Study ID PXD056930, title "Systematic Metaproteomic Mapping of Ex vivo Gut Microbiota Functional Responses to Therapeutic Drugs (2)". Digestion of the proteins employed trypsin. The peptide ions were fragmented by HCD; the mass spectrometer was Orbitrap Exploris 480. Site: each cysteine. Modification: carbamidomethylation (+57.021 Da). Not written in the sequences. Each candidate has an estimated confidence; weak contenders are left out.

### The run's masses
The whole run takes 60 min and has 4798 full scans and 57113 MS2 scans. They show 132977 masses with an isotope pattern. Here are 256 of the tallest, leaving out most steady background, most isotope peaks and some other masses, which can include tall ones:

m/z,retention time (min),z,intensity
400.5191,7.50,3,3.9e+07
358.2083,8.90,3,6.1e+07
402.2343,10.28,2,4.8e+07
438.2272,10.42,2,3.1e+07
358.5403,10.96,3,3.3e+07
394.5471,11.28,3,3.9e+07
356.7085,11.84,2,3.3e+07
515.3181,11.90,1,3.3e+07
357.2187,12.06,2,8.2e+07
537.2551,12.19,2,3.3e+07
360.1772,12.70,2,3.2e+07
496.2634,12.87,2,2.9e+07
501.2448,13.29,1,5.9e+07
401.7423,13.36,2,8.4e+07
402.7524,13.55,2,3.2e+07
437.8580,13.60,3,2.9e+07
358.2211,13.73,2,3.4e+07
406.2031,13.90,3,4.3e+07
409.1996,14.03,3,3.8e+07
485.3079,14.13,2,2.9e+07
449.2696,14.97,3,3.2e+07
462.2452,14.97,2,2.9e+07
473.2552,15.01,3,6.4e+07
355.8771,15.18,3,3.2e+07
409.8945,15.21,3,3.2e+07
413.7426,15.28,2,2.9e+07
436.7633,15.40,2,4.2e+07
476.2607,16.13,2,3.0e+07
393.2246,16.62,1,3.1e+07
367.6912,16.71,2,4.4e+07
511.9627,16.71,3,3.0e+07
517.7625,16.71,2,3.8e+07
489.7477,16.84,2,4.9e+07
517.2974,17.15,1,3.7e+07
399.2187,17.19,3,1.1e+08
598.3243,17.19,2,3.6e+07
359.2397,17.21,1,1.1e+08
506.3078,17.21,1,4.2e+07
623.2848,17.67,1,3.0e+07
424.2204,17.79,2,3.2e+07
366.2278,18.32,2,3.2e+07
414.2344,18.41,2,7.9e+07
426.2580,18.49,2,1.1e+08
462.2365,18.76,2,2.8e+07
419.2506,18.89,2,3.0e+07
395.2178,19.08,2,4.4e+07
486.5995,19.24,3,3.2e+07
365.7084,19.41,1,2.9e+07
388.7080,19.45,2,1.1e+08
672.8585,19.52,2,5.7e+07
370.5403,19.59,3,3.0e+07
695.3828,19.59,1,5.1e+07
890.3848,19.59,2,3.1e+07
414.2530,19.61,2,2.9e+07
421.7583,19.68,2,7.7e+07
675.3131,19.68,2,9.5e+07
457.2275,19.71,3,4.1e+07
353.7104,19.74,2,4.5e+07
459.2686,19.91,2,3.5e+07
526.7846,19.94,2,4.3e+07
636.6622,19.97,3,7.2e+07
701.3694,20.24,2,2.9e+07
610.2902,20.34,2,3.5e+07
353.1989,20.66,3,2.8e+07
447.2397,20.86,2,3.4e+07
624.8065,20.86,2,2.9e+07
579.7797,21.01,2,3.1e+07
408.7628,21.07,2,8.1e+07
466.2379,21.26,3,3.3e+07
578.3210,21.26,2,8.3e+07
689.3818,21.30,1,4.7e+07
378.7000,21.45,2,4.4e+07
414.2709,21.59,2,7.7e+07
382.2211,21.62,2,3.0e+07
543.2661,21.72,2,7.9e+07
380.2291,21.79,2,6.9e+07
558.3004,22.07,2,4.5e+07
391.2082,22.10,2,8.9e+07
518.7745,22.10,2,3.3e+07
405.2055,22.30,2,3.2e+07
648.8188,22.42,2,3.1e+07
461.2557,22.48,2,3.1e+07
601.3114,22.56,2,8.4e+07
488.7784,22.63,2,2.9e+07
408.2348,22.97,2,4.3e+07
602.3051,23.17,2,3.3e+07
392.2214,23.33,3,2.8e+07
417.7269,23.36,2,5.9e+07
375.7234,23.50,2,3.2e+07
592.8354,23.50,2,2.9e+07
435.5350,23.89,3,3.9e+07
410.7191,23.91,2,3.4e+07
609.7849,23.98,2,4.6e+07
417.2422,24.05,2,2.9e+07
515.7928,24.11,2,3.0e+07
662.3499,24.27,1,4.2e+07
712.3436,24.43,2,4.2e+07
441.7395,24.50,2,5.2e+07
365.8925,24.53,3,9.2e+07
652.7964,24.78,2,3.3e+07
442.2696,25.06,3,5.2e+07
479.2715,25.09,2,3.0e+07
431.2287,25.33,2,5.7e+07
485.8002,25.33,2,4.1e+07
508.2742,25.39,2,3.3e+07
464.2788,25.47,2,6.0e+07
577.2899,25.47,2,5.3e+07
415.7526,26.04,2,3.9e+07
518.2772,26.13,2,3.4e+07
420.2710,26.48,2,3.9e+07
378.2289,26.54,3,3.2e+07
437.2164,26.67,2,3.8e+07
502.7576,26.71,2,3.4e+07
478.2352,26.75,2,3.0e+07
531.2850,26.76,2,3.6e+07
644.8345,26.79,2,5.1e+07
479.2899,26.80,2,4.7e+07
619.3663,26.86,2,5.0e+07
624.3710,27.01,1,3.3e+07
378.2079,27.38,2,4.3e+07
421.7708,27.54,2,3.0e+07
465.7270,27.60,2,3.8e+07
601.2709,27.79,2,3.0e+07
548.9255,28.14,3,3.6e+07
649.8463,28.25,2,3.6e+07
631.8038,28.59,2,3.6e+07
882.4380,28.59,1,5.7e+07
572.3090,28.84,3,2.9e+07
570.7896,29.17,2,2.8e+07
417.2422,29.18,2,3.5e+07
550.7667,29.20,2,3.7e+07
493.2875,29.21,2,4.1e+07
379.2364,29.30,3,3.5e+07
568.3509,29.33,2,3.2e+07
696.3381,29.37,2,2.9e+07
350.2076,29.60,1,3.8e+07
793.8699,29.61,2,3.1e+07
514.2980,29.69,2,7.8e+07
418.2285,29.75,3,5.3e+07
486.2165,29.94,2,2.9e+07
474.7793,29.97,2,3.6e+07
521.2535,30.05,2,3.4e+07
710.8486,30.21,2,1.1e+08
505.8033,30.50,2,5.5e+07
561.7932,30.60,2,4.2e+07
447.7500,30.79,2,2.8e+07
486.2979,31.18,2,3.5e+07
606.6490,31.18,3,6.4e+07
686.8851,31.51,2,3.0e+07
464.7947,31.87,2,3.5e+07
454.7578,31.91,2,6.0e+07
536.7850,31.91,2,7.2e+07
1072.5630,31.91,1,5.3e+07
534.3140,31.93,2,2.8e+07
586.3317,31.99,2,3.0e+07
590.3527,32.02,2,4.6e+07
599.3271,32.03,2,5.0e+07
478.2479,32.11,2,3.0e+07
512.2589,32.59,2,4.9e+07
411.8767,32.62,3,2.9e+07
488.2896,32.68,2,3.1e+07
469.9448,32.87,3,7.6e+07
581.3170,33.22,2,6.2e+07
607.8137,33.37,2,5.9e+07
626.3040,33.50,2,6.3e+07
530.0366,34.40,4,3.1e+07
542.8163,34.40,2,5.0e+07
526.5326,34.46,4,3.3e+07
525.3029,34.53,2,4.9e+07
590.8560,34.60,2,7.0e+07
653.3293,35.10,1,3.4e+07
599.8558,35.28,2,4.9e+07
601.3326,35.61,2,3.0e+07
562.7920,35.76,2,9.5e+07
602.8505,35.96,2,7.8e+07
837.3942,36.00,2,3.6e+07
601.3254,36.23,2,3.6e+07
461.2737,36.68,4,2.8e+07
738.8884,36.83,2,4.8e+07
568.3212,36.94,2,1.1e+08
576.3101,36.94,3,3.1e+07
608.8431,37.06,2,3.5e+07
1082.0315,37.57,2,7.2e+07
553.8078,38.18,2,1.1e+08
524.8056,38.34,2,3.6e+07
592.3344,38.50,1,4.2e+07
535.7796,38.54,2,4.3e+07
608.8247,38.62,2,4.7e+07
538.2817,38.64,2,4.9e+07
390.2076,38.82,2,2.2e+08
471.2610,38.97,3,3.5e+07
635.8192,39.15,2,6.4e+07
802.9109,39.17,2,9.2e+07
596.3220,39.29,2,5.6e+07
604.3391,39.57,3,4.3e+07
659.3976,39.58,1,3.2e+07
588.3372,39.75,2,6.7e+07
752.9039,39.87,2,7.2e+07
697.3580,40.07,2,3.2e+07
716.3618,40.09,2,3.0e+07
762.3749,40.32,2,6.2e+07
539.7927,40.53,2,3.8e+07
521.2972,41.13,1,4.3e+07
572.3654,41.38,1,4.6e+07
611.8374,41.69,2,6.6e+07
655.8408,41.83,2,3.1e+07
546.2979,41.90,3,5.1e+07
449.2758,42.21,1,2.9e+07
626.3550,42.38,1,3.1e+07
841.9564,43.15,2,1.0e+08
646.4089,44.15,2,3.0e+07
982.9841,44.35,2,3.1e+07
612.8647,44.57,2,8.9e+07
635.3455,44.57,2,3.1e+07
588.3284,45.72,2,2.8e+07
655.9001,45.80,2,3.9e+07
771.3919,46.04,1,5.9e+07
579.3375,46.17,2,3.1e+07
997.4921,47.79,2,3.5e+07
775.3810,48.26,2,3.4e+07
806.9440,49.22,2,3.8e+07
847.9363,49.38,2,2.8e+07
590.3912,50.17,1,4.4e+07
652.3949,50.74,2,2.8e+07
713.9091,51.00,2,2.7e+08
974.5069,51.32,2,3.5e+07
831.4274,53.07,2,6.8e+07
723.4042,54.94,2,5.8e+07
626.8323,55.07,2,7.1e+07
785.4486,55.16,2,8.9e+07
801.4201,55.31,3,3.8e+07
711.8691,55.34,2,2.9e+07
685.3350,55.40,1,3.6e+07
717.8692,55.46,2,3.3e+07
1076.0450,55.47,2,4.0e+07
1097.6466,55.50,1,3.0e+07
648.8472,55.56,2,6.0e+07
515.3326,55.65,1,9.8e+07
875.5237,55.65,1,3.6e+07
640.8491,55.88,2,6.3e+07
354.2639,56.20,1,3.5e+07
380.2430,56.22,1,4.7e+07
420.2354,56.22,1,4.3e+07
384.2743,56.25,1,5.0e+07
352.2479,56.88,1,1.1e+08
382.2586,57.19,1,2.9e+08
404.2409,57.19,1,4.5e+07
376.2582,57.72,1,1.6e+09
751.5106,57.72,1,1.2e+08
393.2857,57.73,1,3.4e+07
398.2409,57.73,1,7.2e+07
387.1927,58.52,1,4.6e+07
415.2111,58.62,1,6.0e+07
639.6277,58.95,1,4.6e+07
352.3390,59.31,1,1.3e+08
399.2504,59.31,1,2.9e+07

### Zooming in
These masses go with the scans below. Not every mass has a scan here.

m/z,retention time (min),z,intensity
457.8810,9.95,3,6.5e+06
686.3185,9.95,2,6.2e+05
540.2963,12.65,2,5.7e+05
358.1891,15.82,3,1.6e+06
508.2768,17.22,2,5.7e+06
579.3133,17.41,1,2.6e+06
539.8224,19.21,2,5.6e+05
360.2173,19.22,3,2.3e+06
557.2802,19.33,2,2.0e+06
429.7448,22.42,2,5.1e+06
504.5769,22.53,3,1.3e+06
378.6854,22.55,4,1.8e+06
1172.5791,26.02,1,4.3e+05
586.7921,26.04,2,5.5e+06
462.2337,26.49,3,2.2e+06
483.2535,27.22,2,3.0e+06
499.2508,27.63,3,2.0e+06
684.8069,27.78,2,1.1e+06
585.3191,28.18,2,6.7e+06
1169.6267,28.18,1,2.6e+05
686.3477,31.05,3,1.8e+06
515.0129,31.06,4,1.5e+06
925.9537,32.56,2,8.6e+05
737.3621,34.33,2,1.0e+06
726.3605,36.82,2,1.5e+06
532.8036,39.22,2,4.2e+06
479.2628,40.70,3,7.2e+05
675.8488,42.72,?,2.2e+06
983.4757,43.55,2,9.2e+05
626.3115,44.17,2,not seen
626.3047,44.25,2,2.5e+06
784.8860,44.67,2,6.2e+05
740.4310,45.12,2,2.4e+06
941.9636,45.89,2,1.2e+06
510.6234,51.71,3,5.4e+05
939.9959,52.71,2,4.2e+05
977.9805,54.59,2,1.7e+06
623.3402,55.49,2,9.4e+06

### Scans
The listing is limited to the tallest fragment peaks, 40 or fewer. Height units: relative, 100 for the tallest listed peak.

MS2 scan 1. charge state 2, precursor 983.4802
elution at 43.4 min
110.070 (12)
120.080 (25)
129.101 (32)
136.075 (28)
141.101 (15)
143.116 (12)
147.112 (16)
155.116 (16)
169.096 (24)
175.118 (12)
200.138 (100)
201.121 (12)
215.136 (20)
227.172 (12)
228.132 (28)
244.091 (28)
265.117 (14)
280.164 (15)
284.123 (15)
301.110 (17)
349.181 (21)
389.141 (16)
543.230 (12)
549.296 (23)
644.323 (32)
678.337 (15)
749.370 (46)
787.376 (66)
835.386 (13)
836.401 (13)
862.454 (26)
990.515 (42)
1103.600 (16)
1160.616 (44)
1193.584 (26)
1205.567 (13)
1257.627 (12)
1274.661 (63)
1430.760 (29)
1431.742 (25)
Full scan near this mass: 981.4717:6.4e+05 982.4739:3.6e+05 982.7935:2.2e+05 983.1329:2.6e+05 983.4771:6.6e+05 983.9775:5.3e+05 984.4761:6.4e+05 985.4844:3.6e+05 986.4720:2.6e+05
Peptide call: EYNEGVNGLQIAESISSR (confidence 99%)
Peak identities:
136.075 → imm Y
175.118 → y1+
201.121 → int. SI
244.091 → int. NE
265.117 → a2+
301.110 → int. NEG
349.181 → y3+
389.141 → b3-H2O+
549.296 → y5+
678.337 → y6+
749.370 → y7+
862.454 → y8+
990.515 → y9+
1103.600 → y10+
1160.616 → y11+
1257.627 → y12-NH3+
1274.661 → y12+
1430.760 → y14+

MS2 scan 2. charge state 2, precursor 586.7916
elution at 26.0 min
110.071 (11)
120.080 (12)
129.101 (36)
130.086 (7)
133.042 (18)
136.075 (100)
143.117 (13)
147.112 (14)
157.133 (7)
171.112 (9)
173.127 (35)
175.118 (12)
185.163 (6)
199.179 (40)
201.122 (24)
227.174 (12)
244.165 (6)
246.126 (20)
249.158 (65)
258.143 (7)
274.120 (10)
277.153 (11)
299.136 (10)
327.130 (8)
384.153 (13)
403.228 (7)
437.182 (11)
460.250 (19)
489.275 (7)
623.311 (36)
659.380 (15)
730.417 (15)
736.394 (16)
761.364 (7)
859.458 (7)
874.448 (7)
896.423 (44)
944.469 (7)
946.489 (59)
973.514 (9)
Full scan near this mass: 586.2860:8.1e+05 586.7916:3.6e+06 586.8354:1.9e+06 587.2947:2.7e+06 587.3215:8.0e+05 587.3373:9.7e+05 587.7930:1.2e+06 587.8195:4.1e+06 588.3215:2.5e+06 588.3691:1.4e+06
Peptide call: YICIYGGAQK (confidence 99%)
Peak identities:
129.101 → y1-H2O+
130.086 → y1-NH3+
133.042 → imm C(cam)
136.075 → imm Y
147.112 → y1+
246.126 → int. IC-CO
249.158 → a2+
258.143 → y2-NH3+
274.120 → int. IC
277.153 → b2+
403.228 → y4+
437.182 → b3+
460.250 → y5+
623.311 → y6+
736.394 → y7+
896.423 → y8+

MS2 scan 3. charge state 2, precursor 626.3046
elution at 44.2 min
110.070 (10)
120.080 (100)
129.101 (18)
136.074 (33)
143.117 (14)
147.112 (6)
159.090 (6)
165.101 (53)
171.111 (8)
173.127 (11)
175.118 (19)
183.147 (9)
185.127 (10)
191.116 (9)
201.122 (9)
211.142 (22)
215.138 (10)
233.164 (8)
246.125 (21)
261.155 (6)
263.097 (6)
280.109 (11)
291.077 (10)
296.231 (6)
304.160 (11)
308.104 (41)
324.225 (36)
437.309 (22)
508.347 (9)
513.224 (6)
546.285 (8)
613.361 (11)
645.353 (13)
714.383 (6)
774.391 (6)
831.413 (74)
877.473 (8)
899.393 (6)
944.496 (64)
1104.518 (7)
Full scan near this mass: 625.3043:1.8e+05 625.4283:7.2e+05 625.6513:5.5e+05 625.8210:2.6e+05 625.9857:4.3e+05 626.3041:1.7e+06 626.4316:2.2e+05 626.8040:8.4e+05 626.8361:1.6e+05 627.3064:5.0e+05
Peptide call: FCIGEVLEER (confidence 99%)
Peak identities:
120.080 → imm F
143.117 → int. IG-CO
171.111 → int. IG
175.118 → y1+
280.109 → a2+
304.160 → y2+
308.104 → b2+
546.285 → y4+
645.353 → y5+
774.391 → y6+
831.413 → y7+
944.496 → y8+
1104.518 → y9+

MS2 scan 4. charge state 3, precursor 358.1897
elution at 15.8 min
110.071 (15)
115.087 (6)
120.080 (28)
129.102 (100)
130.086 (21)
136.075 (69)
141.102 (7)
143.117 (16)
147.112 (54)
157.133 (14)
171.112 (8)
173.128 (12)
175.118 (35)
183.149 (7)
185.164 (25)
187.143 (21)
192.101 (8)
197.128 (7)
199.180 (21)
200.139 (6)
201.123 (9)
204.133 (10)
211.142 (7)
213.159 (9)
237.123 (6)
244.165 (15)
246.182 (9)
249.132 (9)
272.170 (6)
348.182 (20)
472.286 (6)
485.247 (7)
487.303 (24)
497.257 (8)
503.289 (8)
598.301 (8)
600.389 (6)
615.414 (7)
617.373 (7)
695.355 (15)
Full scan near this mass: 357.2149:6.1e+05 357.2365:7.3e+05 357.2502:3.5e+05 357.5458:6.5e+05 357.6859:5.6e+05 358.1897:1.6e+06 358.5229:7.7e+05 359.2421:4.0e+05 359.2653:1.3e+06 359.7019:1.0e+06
Peptide call: YTIPTHQGR (confidence 98%)
Peak identities:
110.071 → imm H
136.075 → imm Y
175.118 → y1+
237.123 → a2+
249.132 → y4++
348.182 → y6++
497.257 → y4+
598.301 → y5+
695.355 → y6+

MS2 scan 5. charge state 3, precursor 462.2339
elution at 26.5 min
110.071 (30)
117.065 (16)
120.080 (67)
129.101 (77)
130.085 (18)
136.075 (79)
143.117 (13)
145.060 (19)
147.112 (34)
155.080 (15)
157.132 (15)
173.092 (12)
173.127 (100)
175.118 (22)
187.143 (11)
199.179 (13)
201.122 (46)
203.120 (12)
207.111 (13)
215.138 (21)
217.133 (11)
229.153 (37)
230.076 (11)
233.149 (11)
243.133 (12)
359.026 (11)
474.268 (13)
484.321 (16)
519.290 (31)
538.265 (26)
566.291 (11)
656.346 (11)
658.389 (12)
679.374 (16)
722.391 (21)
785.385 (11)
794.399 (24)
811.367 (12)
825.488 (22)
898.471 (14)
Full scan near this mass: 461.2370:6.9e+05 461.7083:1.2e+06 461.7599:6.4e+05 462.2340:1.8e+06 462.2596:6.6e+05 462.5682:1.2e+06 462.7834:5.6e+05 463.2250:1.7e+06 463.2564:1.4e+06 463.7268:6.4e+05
Peptide call: SGNDILEHPGFAK (confidence 99%)
Peak identities:
110.071 → imm H
117.065 → a2+
120.080 → imm F
129.101 → y1-H2O+
130.085 → y1-NH3+
145.060 → b2+
147.112 → y1+
201.122 → y2-NH3+
519.290 → y5+
656.346 → y6+
785.385 → y7+
898.471 → y8+

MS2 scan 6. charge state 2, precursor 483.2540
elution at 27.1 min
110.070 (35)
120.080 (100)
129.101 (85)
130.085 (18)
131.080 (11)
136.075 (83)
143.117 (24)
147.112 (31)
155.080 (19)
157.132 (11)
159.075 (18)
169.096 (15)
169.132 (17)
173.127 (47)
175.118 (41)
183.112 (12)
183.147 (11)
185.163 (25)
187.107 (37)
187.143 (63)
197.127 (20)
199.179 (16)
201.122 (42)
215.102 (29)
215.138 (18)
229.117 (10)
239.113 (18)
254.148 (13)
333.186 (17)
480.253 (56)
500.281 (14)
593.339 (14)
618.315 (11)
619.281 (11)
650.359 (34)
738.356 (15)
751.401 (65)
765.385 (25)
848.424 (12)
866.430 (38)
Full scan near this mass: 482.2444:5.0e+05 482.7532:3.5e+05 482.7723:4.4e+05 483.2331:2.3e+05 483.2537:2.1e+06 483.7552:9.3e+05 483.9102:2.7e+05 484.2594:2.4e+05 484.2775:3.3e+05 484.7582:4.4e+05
Peptide call: VDTGIFTGR (confidence 99%)
Peak identities:
120.080 → imm F
175.118 → y1+
187.107 → a2+
215.102 → b2+
333.186 → y3+
480.253 → y4+
593.339 → y5+
650.359 → y6+
751.401 → y7+
848.424 → y8-H2O+
866.430 → y8+

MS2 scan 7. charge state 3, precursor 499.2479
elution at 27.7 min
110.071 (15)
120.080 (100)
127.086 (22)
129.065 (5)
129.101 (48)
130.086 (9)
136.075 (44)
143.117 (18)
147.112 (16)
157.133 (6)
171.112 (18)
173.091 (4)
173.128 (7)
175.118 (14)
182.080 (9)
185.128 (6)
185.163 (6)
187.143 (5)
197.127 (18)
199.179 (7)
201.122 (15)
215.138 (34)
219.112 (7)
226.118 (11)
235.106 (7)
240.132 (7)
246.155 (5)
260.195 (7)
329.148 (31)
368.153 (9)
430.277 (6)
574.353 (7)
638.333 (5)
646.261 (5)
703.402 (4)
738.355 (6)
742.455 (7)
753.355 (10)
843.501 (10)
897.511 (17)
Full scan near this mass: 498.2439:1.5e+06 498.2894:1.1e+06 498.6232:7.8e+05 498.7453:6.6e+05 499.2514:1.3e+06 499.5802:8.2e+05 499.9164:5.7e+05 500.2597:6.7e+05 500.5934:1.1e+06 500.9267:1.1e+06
Peptide call: TEHMFFEGEKIK (confidence 99%)
Peak identities:
110.071 → imm H
120.080 → imm F
129.101 → y1-H2O+
130.086 → y1-NH3+
147.112 → y1+
260.195 → y2+
368.153 → b3+
574.353 → y5+
646.261 → b5+

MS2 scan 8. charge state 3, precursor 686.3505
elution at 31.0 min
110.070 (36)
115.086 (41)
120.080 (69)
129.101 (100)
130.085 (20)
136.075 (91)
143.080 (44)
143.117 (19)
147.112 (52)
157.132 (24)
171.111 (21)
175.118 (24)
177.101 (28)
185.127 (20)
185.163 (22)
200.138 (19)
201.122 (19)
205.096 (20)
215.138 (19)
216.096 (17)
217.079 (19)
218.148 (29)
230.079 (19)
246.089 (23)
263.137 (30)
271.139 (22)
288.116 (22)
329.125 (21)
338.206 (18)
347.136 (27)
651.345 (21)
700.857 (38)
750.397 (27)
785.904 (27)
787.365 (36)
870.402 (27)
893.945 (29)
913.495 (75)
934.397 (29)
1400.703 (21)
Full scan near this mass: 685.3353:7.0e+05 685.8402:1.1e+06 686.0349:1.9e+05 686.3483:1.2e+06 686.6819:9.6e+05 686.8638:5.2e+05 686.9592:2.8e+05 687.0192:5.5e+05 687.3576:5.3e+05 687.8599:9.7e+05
Peptide call: AAQSEAVGDQFEKIEHVAK (confidence 90%)
Peak identities:
110.070 → imm H
115.086 → a2+
120.080 → imm F
129.101 → y1-H2O+
130.085 → y1-NH3+
143.080 → b2+
147.112 → y1+
200.138 → y2-H2O+
201.122 → y2-NH3+
218.148 → y2+
271.139 → b3+
288.116 → int. SEA
700.857 → y12++
750.397 → y13++
785.904 → y14++
893.945 → y16++
1400.703 → y12+

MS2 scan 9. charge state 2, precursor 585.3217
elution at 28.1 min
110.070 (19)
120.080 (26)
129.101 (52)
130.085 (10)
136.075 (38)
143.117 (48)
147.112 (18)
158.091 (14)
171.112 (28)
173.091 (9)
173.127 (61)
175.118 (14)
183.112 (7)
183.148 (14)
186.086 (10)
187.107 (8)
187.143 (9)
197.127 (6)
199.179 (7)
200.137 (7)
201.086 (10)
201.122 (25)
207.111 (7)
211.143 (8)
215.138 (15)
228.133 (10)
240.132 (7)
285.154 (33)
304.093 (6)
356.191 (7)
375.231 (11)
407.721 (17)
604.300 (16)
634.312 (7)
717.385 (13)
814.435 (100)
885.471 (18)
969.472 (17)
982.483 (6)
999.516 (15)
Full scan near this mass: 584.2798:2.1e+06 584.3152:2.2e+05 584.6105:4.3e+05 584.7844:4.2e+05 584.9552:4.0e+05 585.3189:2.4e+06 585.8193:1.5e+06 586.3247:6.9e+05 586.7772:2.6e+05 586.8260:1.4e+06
Peptide call: GLNAPINDLSR (confidence 90%)
Peak identities:
143.117 → a2+
158.091 → y1-NH3+
171.112 → b2+
173.127 → int. LS-CO
175.118 → y1+
183.112 → int. LS-H2O
183.148 → int. PI-CO
186.086 → int. NA
200.137 → int. LN-CO
201.122 → int. LS
211.143 → int. PI
228.133 → int. LN
285.154 → b3+
356.191 → b4+
375.231 → y3+
407.721 → y7++
604.300 → y5+
717.385 → y6+
814.435 → y7+
885.471 → y8+
982.483 → y9-NH3+
999.516 → y9+

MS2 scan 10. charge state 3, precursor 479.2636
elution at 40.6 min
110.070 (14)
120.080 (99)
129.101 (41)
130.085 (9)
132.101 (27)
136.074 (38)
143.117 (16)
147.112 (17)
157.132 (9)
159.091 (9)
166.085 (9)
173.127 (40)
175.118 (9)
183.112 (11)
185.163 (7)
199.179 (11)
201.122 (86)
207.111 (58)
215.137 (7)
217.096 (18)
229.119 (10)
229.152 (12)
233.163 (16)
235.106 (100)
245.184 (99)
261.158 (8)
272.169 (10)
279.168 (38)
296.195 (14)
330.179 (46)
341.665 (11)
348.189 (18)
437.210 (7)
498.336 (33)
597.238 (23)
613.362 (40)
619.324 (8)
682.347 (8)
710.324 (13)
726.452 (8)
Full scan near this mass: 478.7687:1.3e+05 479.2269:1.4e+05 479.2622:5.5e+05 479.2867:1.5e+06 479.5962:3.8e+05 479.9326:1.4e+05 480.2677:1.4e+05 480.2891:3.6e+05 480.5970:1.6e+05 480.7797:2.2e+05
Peptide call: VAHECILDIRPL (confidence 99%)
Peak identities:
110.070 → imm H
132.101 → y1+
143.117 → a2+
229.152 → y2+
437.210 → b4+
498.336 → y4+
597.238 → b5+
613.362 → y5+
710.324 → b6+
726.452 → y6+

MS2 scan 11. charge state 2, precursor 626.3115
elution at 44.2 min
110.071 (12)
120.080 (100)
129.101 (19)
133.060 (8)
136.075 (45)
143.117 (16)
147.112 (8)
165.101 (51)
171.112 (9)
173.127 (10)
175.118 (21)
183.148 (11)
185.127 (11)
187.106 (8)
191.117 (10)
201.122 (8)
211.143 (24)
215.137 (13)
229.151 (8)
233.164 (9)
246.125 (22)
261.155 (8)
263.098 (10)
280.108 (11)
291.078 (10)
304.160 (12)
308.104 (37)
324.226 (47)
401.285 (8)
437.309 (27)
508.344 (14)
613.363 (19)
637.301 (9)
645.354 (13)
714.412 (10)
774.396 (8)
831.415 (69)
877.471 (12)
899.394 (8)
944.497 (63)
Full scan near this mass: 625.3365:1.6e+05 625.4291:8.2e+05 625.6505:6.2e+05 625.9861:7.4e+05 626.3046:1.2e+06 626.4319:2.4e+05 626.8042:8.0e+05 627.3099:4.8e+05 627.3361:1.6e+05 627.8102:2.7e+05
Same precursor as scan 3 and at about the same time. Recurring here: scan 3's b2+, y1+, y2+, y5+, y6+, y7+ and y8+.
Peptide call: FCIGEVLEER (confidence 90%)
Peak identities:
120.080 → imm F
143.117 → int. IG-CO
171.112 → int. IG
175.118 → y1+
280.108 → a2+
304.160 → y2+
308.104 → b2+
645.354 → y5+
774.396 → y6+
831.415 → y7+
944.497 → y8+

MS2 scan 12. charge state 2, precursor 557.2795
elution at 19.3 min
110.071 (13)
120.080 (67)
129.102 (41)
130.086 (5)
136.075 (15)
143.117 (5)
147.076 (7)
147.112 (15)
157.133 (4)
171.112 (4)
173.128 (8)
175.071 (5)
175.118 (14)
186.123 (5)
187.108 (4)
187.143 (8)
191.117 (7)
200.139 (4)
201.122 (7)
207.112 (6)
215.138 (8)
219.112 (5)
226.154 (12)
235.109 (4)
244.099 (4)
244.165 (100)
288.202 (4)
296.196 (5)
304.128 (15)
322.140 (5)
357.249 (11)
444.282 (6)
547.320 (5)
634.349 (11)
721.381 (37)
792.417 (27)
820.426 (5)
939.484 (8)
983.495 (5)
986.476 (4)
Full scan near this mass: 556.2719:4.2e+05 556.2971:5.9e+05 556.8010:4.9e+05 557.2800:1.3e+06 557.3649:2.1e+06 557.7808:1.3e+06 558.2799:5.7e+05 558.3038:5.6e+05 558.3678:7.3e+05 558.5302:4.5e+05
Peptide call: SSFASSSTLAR (confidence 99%)
Peak identities:
120.080 → imm F
147.076 → a2+
175.071 → b2+
175.118 → y1+
304.128 → b3-H2O+
322.140 → b3+
547.320 → y5+
634.349 → y6+
721.381 → y7+
792.417 → y8+
939.484 → y9+

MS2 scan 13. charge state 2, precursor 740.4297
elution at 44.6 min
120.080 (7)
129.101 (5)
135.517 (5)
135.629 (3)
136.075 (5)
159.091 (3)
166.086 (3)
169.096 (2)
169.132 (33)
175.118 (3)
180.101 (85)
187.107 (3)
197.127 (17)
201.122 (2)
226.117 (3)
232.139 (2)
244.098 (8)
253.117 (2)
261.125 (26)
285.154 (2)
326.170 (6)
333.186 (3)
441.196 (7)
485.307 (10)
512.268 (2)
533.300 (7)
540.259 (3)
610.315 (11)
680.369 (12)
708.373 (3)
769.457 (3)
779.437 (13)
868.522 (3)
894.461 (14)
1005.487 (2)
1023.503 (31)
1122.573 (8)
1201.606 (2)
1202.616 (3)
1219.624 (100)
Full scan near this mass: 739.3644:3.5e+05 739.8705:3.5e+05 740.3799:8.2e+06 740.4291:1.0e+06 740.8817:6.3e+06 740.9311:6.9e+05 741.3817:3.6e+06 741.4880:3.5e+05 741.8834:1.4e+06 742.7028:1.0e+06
Peptide call: VGVENLVNAVPQLK (confidence 60%)
Peak identities:
129.101 → a2+
485.307 → y4+
769.457 → y7+
868.522 → y8+

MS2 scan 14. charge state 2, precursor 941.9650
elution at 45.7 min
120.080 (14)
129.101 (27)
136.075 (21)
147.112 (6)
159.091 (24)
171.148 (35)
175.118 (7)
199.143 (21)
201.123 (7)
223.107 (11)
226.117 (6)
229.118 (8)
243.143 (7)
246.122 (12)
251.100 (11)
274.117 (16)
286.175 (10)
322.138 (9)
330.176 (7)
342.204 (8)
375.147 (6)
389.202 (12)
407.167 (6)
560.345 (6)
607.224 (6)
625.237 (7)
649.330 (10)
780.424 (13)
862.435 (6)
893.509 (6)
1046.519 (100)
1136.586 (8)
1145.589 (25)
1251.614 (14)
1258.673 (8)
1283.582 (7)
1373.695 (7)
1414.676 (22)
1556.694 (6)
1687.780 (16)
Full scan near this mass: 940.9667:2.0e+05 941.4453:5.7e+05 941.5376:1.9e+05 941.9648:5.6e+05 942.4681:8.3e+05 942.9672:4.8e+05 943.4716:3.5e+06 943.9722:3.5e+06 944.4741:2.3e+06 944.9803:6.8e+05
Peptide call: SYASTDLVPSPENFLSR (confidence 50%); SYASTDIVPSPENFLSR (confidence 50%)
Peak identities (top candidate):
120.080 → imm F
136.075 → imm Y
175.118 → y1+
201.123 → int. LS
223.107 → a2+
229.118 → int. DL
251.100 → b2+
322.138 → b3+
375.147 → int. ASTD
607.224 → b6-H2O+
625.237 → b6+
862.435 → y7+
1046.519 → y9+
1145.589 → y10+
1258.673 → y11+
1373.695 → y12+

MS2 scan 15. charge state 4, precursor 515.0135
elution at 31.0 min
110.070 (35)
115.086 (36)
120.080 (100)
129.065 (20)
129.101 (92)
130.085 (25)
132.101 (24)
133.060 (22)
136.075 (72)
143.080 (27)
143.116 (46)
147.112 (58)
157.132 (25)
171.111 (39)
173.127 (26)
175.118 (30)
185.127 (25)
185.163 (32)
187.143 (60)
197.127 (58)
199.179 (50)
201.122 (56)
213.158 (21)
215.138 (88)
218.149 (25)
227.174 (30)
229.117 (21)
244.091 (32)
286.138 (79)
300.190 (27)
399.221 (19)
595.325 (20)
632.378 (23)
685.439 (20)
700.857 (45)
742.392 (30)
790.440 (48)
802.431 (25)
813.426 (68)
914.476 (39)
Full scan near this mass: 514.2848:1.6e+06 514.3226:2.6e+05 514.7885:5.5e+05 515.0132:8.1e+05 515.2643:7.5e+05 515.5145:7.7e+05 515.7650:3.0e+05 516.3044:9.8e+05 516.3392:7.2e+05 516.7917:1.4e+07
The same neutral mass as scan 8, in a different charge state and at about the same time. Recurring here: scan 8's b2+, y1+, y2+ and y12++.
Peptide call: AAQSEAVGDQFEKIEHVAK (confidence 60%)
Peak identities:
110.070 → imm H
115.086 → a2+
120.080 → imm F
129.101 → y1-H2O+
130.085 → y1-NH3+
143.080 → b2+
147.112 → y1+
201.122 → y2-NH3+
218.149 → y2+
300.190 → y3-NH3+
700.857 → y12++

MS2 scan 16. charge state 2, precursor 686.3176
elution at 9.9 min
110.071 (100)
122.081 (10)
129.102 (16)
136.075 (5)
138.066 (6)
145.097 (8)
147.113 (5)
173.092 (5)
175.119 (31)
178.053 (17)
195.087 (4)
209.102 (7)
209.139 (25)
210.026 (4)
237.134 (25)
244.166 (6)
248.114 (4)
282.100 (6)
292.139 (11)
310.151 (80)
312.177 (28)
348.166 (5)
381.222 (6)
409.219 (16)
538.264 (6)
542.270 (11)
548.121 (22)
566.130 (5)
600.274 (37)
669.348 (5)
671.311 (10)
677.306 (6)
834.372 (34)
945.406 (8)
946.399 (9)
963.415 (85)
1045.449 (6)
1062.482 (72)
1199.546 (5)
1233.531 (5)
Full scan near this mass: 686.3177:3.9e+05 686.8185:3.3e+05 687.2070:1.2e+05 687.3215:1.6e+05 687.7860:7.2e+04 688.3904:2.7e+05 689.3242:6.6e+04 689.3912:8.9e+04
Peptide call: TAHVEYETEHR (confidence 99%)
Peak identities:
110.071 → imm H
136.075 → imm Y
145.097 → a2+
173.092 → b2+
175.119 → y1+
209.102 → int. AH
209.139 → int. HV-CO
237.134 → int. HV
292.139 → b3-H2O+
310.151 → b3+
312.177 → y2+
381.222 → a4+
409.219 → b4+
538.264 → b5+
542.270 → y4+
600.274 → y9++
671.311 → y5+
677.306 → precursor-H2O++
834.372 → y6+
945.406 → y7-H2O+
963.415 → y7+
1045.449 → y8-NH3+
1062.482 → y8+
1199.546 → y9+

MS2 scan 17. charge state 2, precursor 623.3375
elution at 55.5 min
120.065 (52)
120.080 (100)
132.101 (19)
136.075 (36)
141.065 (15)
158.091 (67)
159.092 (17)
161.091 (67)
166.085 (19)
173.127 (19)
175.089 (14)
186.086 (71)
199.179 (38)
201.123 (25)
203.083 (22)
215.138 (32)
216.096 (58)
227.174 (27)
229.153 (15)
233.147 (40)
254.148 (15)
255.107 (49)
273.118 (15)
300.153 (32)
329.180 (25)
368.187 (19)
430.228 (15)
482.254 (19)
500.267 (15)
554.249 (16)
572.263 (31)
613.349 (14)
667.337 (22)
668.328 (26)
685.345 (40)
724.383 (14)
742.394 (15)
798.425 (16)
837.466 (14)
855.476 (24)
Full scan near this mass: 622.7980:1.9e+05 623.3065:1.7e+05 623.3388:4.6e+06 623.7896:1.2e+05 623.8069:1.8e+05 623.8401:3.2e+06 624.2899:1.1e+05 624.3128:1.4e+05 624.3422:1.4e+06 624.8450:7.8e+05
Peptide call: NASLGELLSQLT (confidence 99%)
Peak identities:
120.065 → y1+
158.091 → a2+
173.127 → int. SL-CO
186.086 → b2+
199.179 → int. LL-CO
201.123 → int. SL
215.138 → y2-H2O+
216.096 → int. SQ
227.174 → int. LL
233.147 → y2+
255.107 → b3-H2O+
273.118 → b3+
300.153 → int. LGE
329.180 → int. LSQ
368.187 → b4-H2O+
430.228 → y4-H2O+
554.249 → b6-H2O+
572.263 → b6+
667.337 → b7-H2O+
668.328 → b7-NH3+
685.345 → b7+
798.425 → b8+

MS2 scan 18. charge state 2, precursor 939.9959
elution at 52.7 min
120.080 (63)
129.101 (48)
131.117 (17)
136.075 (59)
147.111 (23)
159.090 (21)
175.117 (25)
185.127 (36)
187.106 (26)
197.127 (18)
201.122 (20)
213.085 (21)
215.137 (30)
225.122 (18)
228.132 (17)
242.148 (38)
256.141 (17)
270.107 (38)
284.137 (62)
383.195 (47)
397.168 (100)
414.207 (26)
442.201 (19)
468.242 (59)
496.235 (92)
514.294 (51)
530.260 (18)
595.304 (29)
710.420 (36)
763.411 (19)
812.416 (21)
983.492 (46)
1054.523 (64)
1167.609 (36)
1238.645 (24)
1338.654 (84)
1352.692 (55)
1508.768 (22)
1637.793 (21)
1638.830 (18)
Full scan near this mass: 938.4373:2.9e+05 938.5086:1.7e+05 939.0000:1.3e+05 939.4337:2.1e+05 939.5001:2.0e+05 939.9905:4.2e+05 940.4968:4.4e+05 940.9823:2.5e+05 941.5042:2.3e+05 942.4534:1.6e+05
Peptide call: IQEGVNALAGYAEIFQR (confidence 90%)
Peak identities:
120.080 → imm F
136.075 → imm Y
175.117 → y1+
225.122 → b2-NH3+
242.148 → b2+
763.411 → y6+
983.492 → y8+
1054.523 → y9+
1167.609 → y10+
1238.645 → y11+
1352.692 → y12+
1508.768 → y14+

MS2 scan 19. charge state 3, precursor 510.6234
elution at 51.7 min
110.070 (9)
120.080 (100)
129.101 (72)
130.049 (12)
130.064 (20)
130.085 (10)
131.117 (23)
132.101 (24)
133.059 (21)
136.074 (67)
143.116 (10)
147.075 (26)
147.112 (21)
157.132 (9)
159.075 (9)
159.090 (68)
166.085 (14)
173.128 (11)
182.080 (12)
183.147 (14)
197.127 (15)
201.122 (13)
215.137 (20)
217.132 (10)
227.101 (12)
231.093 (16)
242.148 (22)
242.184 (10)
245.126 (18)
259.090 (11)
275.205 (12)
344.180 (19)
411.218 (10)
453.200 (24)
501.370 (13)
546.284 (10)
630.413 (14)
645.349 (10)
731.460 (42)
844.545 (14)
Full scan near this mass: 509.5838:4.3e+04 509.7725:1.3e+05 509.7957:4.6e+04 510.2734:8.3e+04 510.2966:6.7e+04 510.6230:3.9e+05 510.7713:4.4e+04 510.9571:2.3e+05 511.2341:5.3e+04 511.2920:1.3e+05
Peptide call: LQEEWLTELLKK (confidence 99%)
Peak identities:
129.101 → y1-H2O+
130.085 → y1-NH3+
147.112 → y1+
159.090 → imm W
242.148 → b2+
275.205 → y2+
344.180 → int. LTE
501.370 → y4+
630.413 → y5+
731.460 → y6+
844.545 → y7+

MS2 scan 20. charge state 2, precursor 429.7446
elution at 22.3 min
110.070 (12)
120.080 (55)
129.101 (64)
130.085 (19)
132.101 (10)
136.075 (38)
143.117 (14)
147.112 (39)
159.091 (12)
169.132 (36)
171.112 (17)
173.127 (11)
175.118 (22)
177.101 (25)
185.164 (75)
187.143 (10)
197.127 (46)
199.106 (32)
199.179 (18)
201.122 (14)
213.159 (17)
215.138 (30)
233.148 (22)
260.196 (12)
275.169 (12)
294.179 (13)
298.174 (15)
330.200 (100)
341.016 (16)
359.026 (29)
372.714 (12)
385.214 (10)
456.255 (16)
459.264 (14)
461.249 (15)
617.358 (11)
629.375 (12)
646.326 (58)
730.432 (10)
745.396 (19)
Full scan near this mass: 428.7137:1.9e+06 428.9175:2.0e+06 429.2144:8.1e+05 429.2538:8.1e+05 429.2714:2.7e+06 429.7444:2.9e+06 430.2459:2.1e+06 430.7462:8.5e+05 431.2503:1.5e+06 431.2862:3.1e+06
Peptide call: LVANWGAK (confidence 90%)
Peak identities:
129.101 → y1-H2O+
130.085 → y1-NH3+
147.112 → y1+
159.091 → imm W
185.164 → a2+
201.122 → y2-NH3+
213.159 → b2+
275.169 → y3+
461.249 → y4+
646.326 → y6+
745.396 → y7+

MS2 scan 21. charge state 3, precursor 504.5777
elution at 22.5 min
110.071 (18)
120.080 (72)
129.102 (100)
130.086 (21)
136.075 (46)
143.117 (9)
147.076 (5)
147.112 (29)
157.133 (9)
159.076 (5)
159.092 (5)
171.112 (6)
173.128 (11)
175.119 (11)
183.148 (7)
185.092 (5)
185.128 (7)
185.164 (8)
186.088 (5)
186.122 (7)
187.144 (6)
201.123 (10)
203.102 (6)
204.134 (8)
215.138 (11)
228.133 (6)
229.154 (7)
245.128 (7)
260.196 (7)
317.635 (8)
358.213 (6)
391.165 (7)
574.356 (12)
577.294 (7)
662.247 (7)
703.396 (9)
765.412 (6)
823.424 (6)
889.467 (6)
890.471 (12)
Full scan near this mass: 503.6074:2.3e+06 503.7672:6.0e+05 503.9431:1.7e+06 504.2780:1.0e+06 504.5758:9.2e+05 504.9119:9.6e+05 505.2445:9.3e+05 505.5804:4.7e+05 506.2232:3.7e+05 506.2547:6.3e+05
Compared with scan 7, the neutral mass is about 15.99 Da heavier. The peaks in common include that scan's y1+, y2+ and y5+.
Peptide call: TEHM(ox)FFEGEKIK (confidence 90%)
Peak identities:
110.071 → imm H
120.080 → imm F
129.102 → y1-H2O+
130.086 → y1-NH3+
147.112 → y1+
203.102 → a2+
260.196 → y2+
574.356 → y5+
703.396 → y6+

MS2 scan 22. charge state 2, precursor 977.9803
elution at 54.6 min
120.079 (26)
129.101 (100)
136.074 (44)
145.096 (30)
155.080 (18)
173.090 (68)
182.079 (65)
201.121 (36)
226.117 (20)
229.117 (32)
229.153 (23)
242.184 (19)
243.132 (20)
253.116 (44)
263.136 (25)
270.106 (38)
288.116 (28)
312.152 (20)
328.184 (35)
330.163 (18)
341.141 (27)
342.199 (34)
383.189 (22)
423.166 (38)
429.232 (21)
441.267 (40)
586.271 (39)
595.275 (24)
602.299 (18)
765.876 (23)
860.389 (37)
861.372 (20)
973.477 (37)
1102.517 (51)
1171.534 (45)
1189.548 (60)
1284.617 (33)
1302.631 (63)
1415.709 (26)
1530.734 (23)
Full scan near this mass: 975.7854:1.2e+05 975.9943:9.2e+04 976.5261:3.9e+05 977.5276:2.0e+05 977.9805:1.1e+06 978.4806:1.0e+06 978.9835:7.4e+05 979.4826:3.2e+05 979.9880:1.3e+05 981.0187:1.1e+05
Peptide call: IKASDESELESLLDATAY (confidence 99%)
Peak identities:
136.074 → imm Y
145.096 → int. AT-CO
155.080 → int. AT-H2O
173.090 → int. AT
182.079 → y1+
201.121 → int. SL
229.117 → int. LD
242.184 → b2+
243.132 → int. EL
253.116 → y2+
270.106 → int. DAT-H2O
288.116 → int. DAT
312.152 → int. SEL-H2O
330.163 → int. SEL
342.199 → int. LLD
429.232 → int. SLLD
586.271 → b11-H2O++
595.275 → b11++
765.876 → b14++
860.389 → b8+
973.477 → b9+
1102.517 → b10+
1171.534 → b11-H2O+
1189.548 → b11+
1284.617 → b12-H2O+
1302.631 → b12+
1415.709 → b13+
1530.734 → b14+

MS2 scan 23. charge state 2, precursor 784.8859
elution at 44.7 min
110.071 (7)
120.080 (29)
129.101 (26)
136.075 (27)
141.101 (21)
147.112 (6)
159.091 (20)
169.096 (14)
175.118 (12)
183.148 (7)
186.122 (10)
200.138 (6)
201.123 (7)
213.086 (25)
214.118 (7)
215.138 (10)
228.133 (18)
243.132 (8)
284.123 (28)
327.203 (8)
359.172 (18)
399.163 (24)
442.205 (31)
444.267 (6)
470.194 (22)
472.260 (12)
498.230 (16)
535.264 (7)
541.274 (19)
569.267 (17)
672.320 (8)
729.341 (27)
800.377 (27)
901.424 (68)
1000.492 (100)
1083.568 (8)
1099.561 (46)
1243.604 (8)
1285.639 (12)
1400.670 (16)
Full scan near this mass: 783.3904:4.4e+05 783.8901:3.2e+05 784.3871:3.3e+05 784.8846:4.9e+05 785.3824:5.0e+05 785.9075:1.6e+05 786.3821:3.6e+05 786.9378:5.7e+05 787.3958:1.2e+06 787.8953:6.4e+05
Peptide call: APDWVVTAGHCISR (confidence 99%)
Peak identities:
110.071 → imm H
141.101 → a2+
159.091 → imm W
169.096 → b2+
175.118 → y1+
201.123 → int. VT
213.086 → int. PD
284.123 → b3+
399.163 → int. PDW
498.230 → int. PDWV
535.264 → y4+
541.274 → y10-H2O++
569.267 → b5+
672.320 → y5+
729.341 → y6+
800.377 → y7+
901.424 → y8+
1000.492 → y9+
1099.561 → y10+
1285.639 → y11+
1400.670 → y12+

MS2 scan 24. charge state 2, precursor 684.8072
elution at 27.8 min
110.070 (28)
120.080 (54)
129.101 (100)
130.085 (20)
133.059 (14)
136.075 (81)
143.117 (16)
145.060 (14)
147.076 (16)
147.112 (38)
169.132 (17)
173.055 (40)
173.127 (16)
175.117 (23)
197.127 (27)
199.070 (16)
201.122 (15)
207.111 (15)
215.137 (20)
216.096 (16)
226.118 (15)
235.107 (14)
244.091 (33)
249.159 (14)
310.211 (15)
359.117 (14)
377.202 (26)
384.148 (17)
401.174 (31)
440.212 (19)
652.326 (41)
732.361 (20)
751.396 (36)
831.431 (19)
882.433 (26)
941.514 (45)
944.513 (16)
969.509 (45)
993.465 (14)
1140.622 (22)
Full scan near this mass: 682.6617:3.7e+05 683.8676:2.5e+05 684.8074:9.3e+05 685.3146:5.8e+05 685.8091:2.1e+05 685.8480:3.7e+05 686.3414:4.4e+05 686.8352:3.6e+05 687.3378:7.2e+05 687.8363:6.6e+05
Peptide call: N(deam)GADQMVFQTEK (confidence 98%)
Peak identities:
120.080 → imm F
129.101 → y1-H2O+
130.085 → y1-NH3+
145.060 → a2+
147.112 → y1+
173.055 → b2+
216.096 → a3+
244.091 → b3+
359.117 → b4+
377.202 → y3+
652.326 → y5+
751.396 → y6+
882.433 → y7+
993.465 → y8-NH3+

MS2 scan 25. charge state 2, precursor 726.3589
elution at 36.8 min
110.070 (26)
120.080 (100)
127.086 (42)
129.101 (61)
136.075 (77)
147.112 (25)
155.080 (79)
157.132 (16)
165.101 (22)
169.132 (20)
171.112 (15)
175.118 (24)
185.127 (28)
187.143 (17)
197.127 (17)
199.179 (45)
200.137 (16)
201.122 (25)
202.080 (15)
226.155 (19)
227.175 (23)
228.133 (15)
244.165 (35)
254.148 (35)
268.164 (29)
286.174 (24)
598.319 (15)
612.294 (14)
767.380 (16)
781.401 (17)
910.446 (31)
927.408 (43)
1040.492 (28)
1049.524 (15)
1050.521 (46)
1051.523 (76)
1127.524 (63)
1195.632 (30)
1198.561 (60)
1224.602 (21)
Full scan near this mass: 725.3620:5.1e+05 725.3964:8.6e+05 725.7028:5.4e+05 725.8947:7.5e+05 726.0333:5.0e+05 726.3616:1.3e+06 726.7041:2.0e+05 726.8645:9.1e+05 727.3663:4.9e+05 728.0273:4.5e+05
Peptide call: GPVASICYQGLMR (confidence 99%)
Peak identities:
127.086 → a2+
136.075 → imm Y
155.080 → b2+
175.118 → y1+
226.155 → a3+
254.148 → b3+
268.164 → int. PVA
767.380 → y6+
927.408 → y7+
1040.492 → y8+
1127.524 → y9+
1198.561 → y10+

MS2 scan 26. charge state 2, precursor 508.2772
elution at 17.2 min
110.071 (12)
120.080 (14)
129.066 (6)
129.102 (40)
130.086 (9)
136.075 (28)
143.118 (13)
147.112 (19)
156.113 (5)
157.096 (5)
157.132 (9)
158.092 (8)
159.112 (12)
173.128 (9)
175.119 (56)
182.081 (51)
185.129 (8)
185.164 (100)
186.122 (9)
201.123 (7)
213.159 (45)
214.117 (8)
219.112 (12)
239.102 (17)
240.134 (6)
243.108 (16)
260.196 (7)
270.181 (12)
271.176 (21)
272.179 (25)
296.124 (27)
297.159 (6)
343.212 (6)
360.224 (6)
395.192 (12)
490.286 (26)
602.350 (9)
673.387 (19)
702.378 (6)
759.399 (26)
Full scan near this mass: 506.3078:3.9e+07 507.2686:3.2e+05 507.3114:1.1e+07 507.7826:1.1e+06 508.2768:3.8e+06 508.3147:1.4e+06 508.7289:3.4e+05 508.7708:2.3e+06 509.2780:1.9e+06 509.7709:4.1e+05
Peptide call: AGNVAADGVIK isolated at M+1 (confidence 55%); AGN(deam)VAADGVIK (confidence 15%)
Peak identities (top candidate):
129.066 → b2+
129.102 → y1-H2O+
130.086 → y1-NH3+
147.112 → y1+
243.108 → b3+
260.196 → y2+
602.350 → y6+
673.387 → y7+

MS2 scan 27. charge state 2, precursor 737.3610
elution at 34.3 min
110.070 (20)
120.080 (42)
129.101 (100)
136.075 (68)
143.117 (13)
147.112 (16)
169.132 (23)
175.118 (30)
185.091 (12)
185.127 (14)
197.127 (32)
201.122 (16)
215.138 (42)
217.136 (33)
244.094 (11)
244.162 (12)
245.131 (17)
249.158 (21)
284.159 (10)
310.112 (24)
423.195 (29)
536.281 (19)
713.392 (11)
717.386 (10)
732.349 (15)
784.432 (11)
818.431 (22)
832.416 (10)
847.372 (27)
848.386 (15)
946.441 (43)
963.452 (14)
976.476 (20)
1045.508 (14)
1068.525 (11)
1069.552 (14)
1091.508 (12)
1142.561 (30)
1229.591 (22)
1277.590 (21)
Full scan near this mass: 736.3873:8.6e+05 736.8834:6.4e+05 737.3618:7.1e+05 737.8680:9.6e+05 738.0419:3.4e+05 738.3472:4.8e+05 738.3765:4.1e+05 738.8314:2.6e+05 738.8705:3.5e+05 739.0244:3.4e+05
Peptide call: MLSPVVDEVAEER (confidence 90%)
Peak identities:
175.118 → y1+
217.136 → a2+
245.131 → b2+
284.159 → int. SPV
732.349 → y6+
847.372 → y7+
946.441 → y8+
1045.508 → y9+
1142.561 → y10+
1229.591 → y11+
Probable co-eluting peptide: EIQDSAYKWQMDIEKGDR, charge 3, m/z 738.02; its peaks: y6+ 717.386, y7+ 832.416, y8+ 963.452, y9+ 1091.508, y10+ 1277.590

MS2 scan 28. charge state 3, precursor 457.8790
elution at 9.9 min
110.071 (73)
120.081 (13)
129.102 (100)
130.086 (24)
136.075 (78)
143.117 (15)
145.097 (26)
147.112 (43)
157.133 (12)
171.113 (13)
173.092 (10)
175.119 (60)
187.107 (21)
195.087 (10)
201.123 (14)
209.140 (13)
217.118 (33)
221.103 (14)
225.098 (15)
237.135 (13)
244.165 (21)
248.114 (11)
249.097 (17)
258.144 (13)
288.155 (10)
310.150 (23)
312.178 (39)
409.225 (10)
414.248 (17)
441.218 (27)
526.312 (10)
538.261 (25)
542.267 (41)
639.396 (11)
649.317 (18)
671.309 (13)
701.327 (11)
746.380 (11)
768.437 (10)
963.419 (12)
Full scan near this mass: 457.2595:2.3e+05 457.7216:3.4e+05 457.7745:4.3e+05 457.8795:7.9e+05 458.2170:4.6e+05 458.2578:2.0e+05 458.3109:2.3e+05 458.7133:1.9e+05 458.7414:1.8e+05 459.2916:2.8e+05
The same neutral mass as scan 16, at another charge and at about the same time. The peaks in common include that scan's b2+, b3+, b5+, y1+, y2+, y4+, y5+ and y7+.
Peptide call: TAHVEYETEHR (confidence 99%)
Peak identities:
110.071 → imm H
136.075 → imm Y
145.097 → a2+
173.092 → b2+
175.119 → y1+
209.140 → int. HV-CO
237.135 → int. HV
310.150 → b3+
312.178 → y2+
441.218 → y3+
538.261 → b5+
542.267 → y4+
671.309 → y5+
701.327 → b6+
963.419 → y7+

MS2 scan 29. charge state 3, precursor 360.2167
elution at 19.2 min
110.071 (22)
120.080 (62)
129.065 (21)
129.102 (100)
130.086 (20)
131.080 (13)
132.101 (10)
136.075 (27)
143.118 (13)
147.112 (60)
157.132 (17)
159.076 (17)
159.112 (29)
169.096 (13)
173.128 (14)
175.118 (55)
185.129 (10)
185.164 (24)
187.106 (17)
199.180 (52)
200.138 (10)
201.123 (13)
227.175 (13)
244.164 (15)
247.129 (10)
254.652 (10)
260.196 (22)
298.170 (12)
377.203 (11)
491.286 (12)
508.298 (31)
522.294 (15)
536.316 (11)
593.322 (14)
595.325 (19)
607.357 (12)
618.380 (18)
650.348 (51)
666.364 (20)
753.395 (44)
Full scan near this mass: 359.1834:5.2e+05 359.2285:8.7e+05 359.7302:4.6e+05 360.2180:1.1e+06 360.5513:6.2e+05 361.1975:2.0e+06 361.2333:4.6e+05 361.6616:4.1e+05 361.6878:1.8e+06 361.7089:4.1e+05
Peptide call: LIVSASPHVR (confidence 99%)
Peak identities:
110.071 → imm H
175.118 → y1+
199.180 → a2+
227.175 → b2+
254.652 → y4++
298.170 → y5++
377.203 → y7++
508.298 → y4+
595.325 → y5+
666.364 → y6+
753.395 → y7+

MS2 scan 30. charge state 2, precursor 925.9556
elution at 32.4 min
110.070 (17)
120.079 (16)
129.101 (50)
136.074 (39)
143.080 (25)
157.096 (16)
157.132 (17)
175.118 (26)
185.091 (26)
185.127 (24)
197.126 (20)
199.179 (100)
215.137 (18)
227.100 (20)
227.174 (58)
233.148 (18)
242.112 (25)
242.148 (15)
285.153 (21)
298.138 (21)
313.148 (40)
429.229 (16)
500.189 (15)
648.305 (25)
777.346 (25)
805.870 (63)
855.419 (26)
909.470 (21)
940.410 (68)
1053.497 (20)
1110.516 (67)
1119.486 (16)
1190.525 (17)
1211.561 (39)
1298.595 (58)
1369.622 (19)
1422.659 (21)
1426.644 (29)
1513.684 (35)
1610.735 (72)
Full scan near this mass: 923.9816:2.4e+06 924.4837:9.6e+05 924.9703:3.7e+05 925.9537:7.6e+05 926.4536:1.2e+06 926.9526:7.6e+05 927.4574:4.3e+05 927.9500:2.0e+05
Peptide call: ILSDPEASDNDKYVALT (confidence 50%)
Peak identities:
136.074 → imm Y
199.179 → a2+
215.137 → y2-H2O+
227.174 → b2+
233.148 → y2+
298.138 → int. PEA
429.229 → b4+
1422.659 → y13+

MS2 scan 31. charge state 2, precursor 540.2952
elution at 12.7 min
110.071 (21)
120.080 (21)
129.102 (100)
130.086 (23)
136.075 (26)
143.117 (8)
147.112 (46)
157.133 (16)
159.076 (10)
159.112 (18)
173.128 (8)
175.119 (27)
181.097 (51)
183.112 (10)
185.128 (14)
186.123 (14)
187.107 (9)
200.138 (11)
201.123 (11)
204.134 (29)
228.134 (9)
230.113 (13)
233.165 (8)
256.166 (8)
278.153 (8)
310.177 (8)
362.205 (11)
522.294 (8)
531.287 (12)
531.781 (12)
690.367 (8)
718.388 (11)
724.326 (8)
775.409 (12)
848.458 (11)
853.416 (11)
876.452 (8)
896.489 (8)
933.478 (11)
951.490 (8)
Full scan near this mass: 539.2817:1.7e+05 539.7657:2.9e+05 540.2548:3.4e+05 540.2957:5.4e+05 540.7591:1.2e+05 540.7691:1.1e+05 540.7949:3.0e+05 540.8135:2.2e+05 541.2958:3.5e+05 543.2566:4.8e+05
Peptide call: RVFVSEGTGK (confidence 80%)
Peak identities:
120.080 → imm F
129.102 → y1-H2O+
130.086 → y1-NH3+
147.112 → y1+
186.123 → y2-H2O+
187.107 → y2-NH3+
204.134 → y2+
362.205 → y4+
531.287 → precursor-H2O++
531.781 → precursor-NH3++
718.388 → b6+
775.409 → b7+
848.458 → a8+
876.452 → b8+
933.478 → b9+

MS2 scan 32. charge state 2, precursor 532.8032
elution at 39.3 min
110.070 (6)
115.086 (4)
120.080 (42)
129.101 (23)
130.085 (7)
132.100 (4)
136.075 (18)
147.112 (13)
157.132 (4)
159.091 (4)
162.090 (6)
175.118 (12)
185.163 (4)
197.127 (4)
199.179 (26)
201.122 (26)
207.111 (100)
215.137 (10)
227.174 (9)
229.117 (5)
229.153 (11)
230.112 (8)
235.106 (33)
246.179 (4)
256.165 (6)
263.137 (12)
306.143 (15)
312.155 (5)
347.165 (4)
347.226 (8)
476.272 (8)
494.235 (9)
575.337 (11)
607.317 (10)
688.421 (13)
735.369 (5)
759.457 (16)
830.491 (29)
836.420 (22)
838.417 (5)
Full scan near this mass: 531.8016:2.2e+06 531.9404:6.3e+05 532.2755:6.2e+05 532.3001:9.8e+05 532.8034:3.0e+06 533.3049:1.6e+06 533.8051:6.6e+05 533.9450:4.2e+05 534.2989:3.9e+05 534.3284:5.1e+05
Peptide call: SFAALVETVK (confidence 99%)
Peak identities:
120.080 → imm F
129.101 → y1-H2O+
130.085 → y1-NH3+
147.112 → y1+
201.122 → int. TV
207.111 → a2+
229.117 → int. VE
229.153 → y2-NH3+
235.106 → b2+
246.179 → y2+
256.165 → int. AAL
306.143 → b3+
347.226 → y3+
476.272 → y4+
575.337 → y5+
688.421 → y6+
759.457 → y7+
830.491 → y8+

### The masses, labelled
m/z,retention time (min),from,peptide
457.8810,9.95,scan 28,TAHVEYETEHR
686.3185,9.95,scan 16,TAHVEYETEHR
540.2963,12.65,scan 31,RVFVSEGTGK (uncertain)
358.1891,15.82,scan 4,YTIPTHQGR
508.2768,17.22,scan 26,AGNVAADGVIK isolated at M+1 (uncertain)
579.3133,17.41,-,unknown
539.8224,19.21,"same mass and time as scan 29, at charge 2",LIVSASPHVR
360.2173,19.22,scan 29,LIVSASPHVR
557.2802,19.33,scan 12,SSFASSSTLAR
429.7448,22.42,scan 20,LVANWGAK
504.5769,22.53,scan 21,TEHM(ox)FFEGEKIK
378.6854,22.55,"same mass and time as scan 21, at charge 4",TEHM(ox)FFEGEKIK
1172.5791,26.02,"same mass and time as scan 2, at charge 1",YICIYGGAQK
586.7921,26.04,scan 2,YICIYGGAQK
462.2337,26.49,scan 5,SGNDILEHPGFAK
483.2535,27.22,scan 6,VDTGIFTGR
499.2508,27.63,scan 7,TEHMFFEGEKIK
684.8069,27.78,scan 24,N(deam)GADQMVFQTEK
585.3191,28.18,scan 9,GLNAPINDLSR
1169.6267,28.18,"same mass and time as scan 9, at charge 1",GLNAPINDLSR
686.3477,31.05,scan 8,AAQSEAVGDQFEKIEHVAK
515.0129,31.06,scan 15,AAQSEAVGDQFEKIEHVAK (uncertain)
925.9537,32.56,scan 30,ILSDPEASDNDKYVALT (uncertain)
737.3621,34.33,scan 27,MLSPVVDEVAEER
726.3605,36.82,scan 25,GPVASICYQGLMR
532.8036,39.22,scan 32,SFAALVETVK
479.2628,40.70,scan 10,VAHECILDIRPL
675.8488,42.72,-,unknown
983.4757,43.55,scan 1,EYNEGVNGLQIAESISSR
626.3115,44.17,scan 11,FCIGEVLEER
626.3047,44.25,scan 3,FCIGEVLEER
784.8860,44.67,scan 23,APDWVVTAGHCISR
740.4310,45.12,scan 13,VGVENLVNAVPQLK (uncertain)
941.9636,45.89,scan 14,SYASTDLVPSPENFLSR (I or L uncertain)
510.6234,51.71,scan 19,LQEEWLTELLKK
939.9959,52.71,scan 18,IQEGVNALAGYAEIFQR
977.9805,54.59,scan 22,IKASDESELESLLDATAY
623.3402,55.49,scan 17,NASLGELLSQLT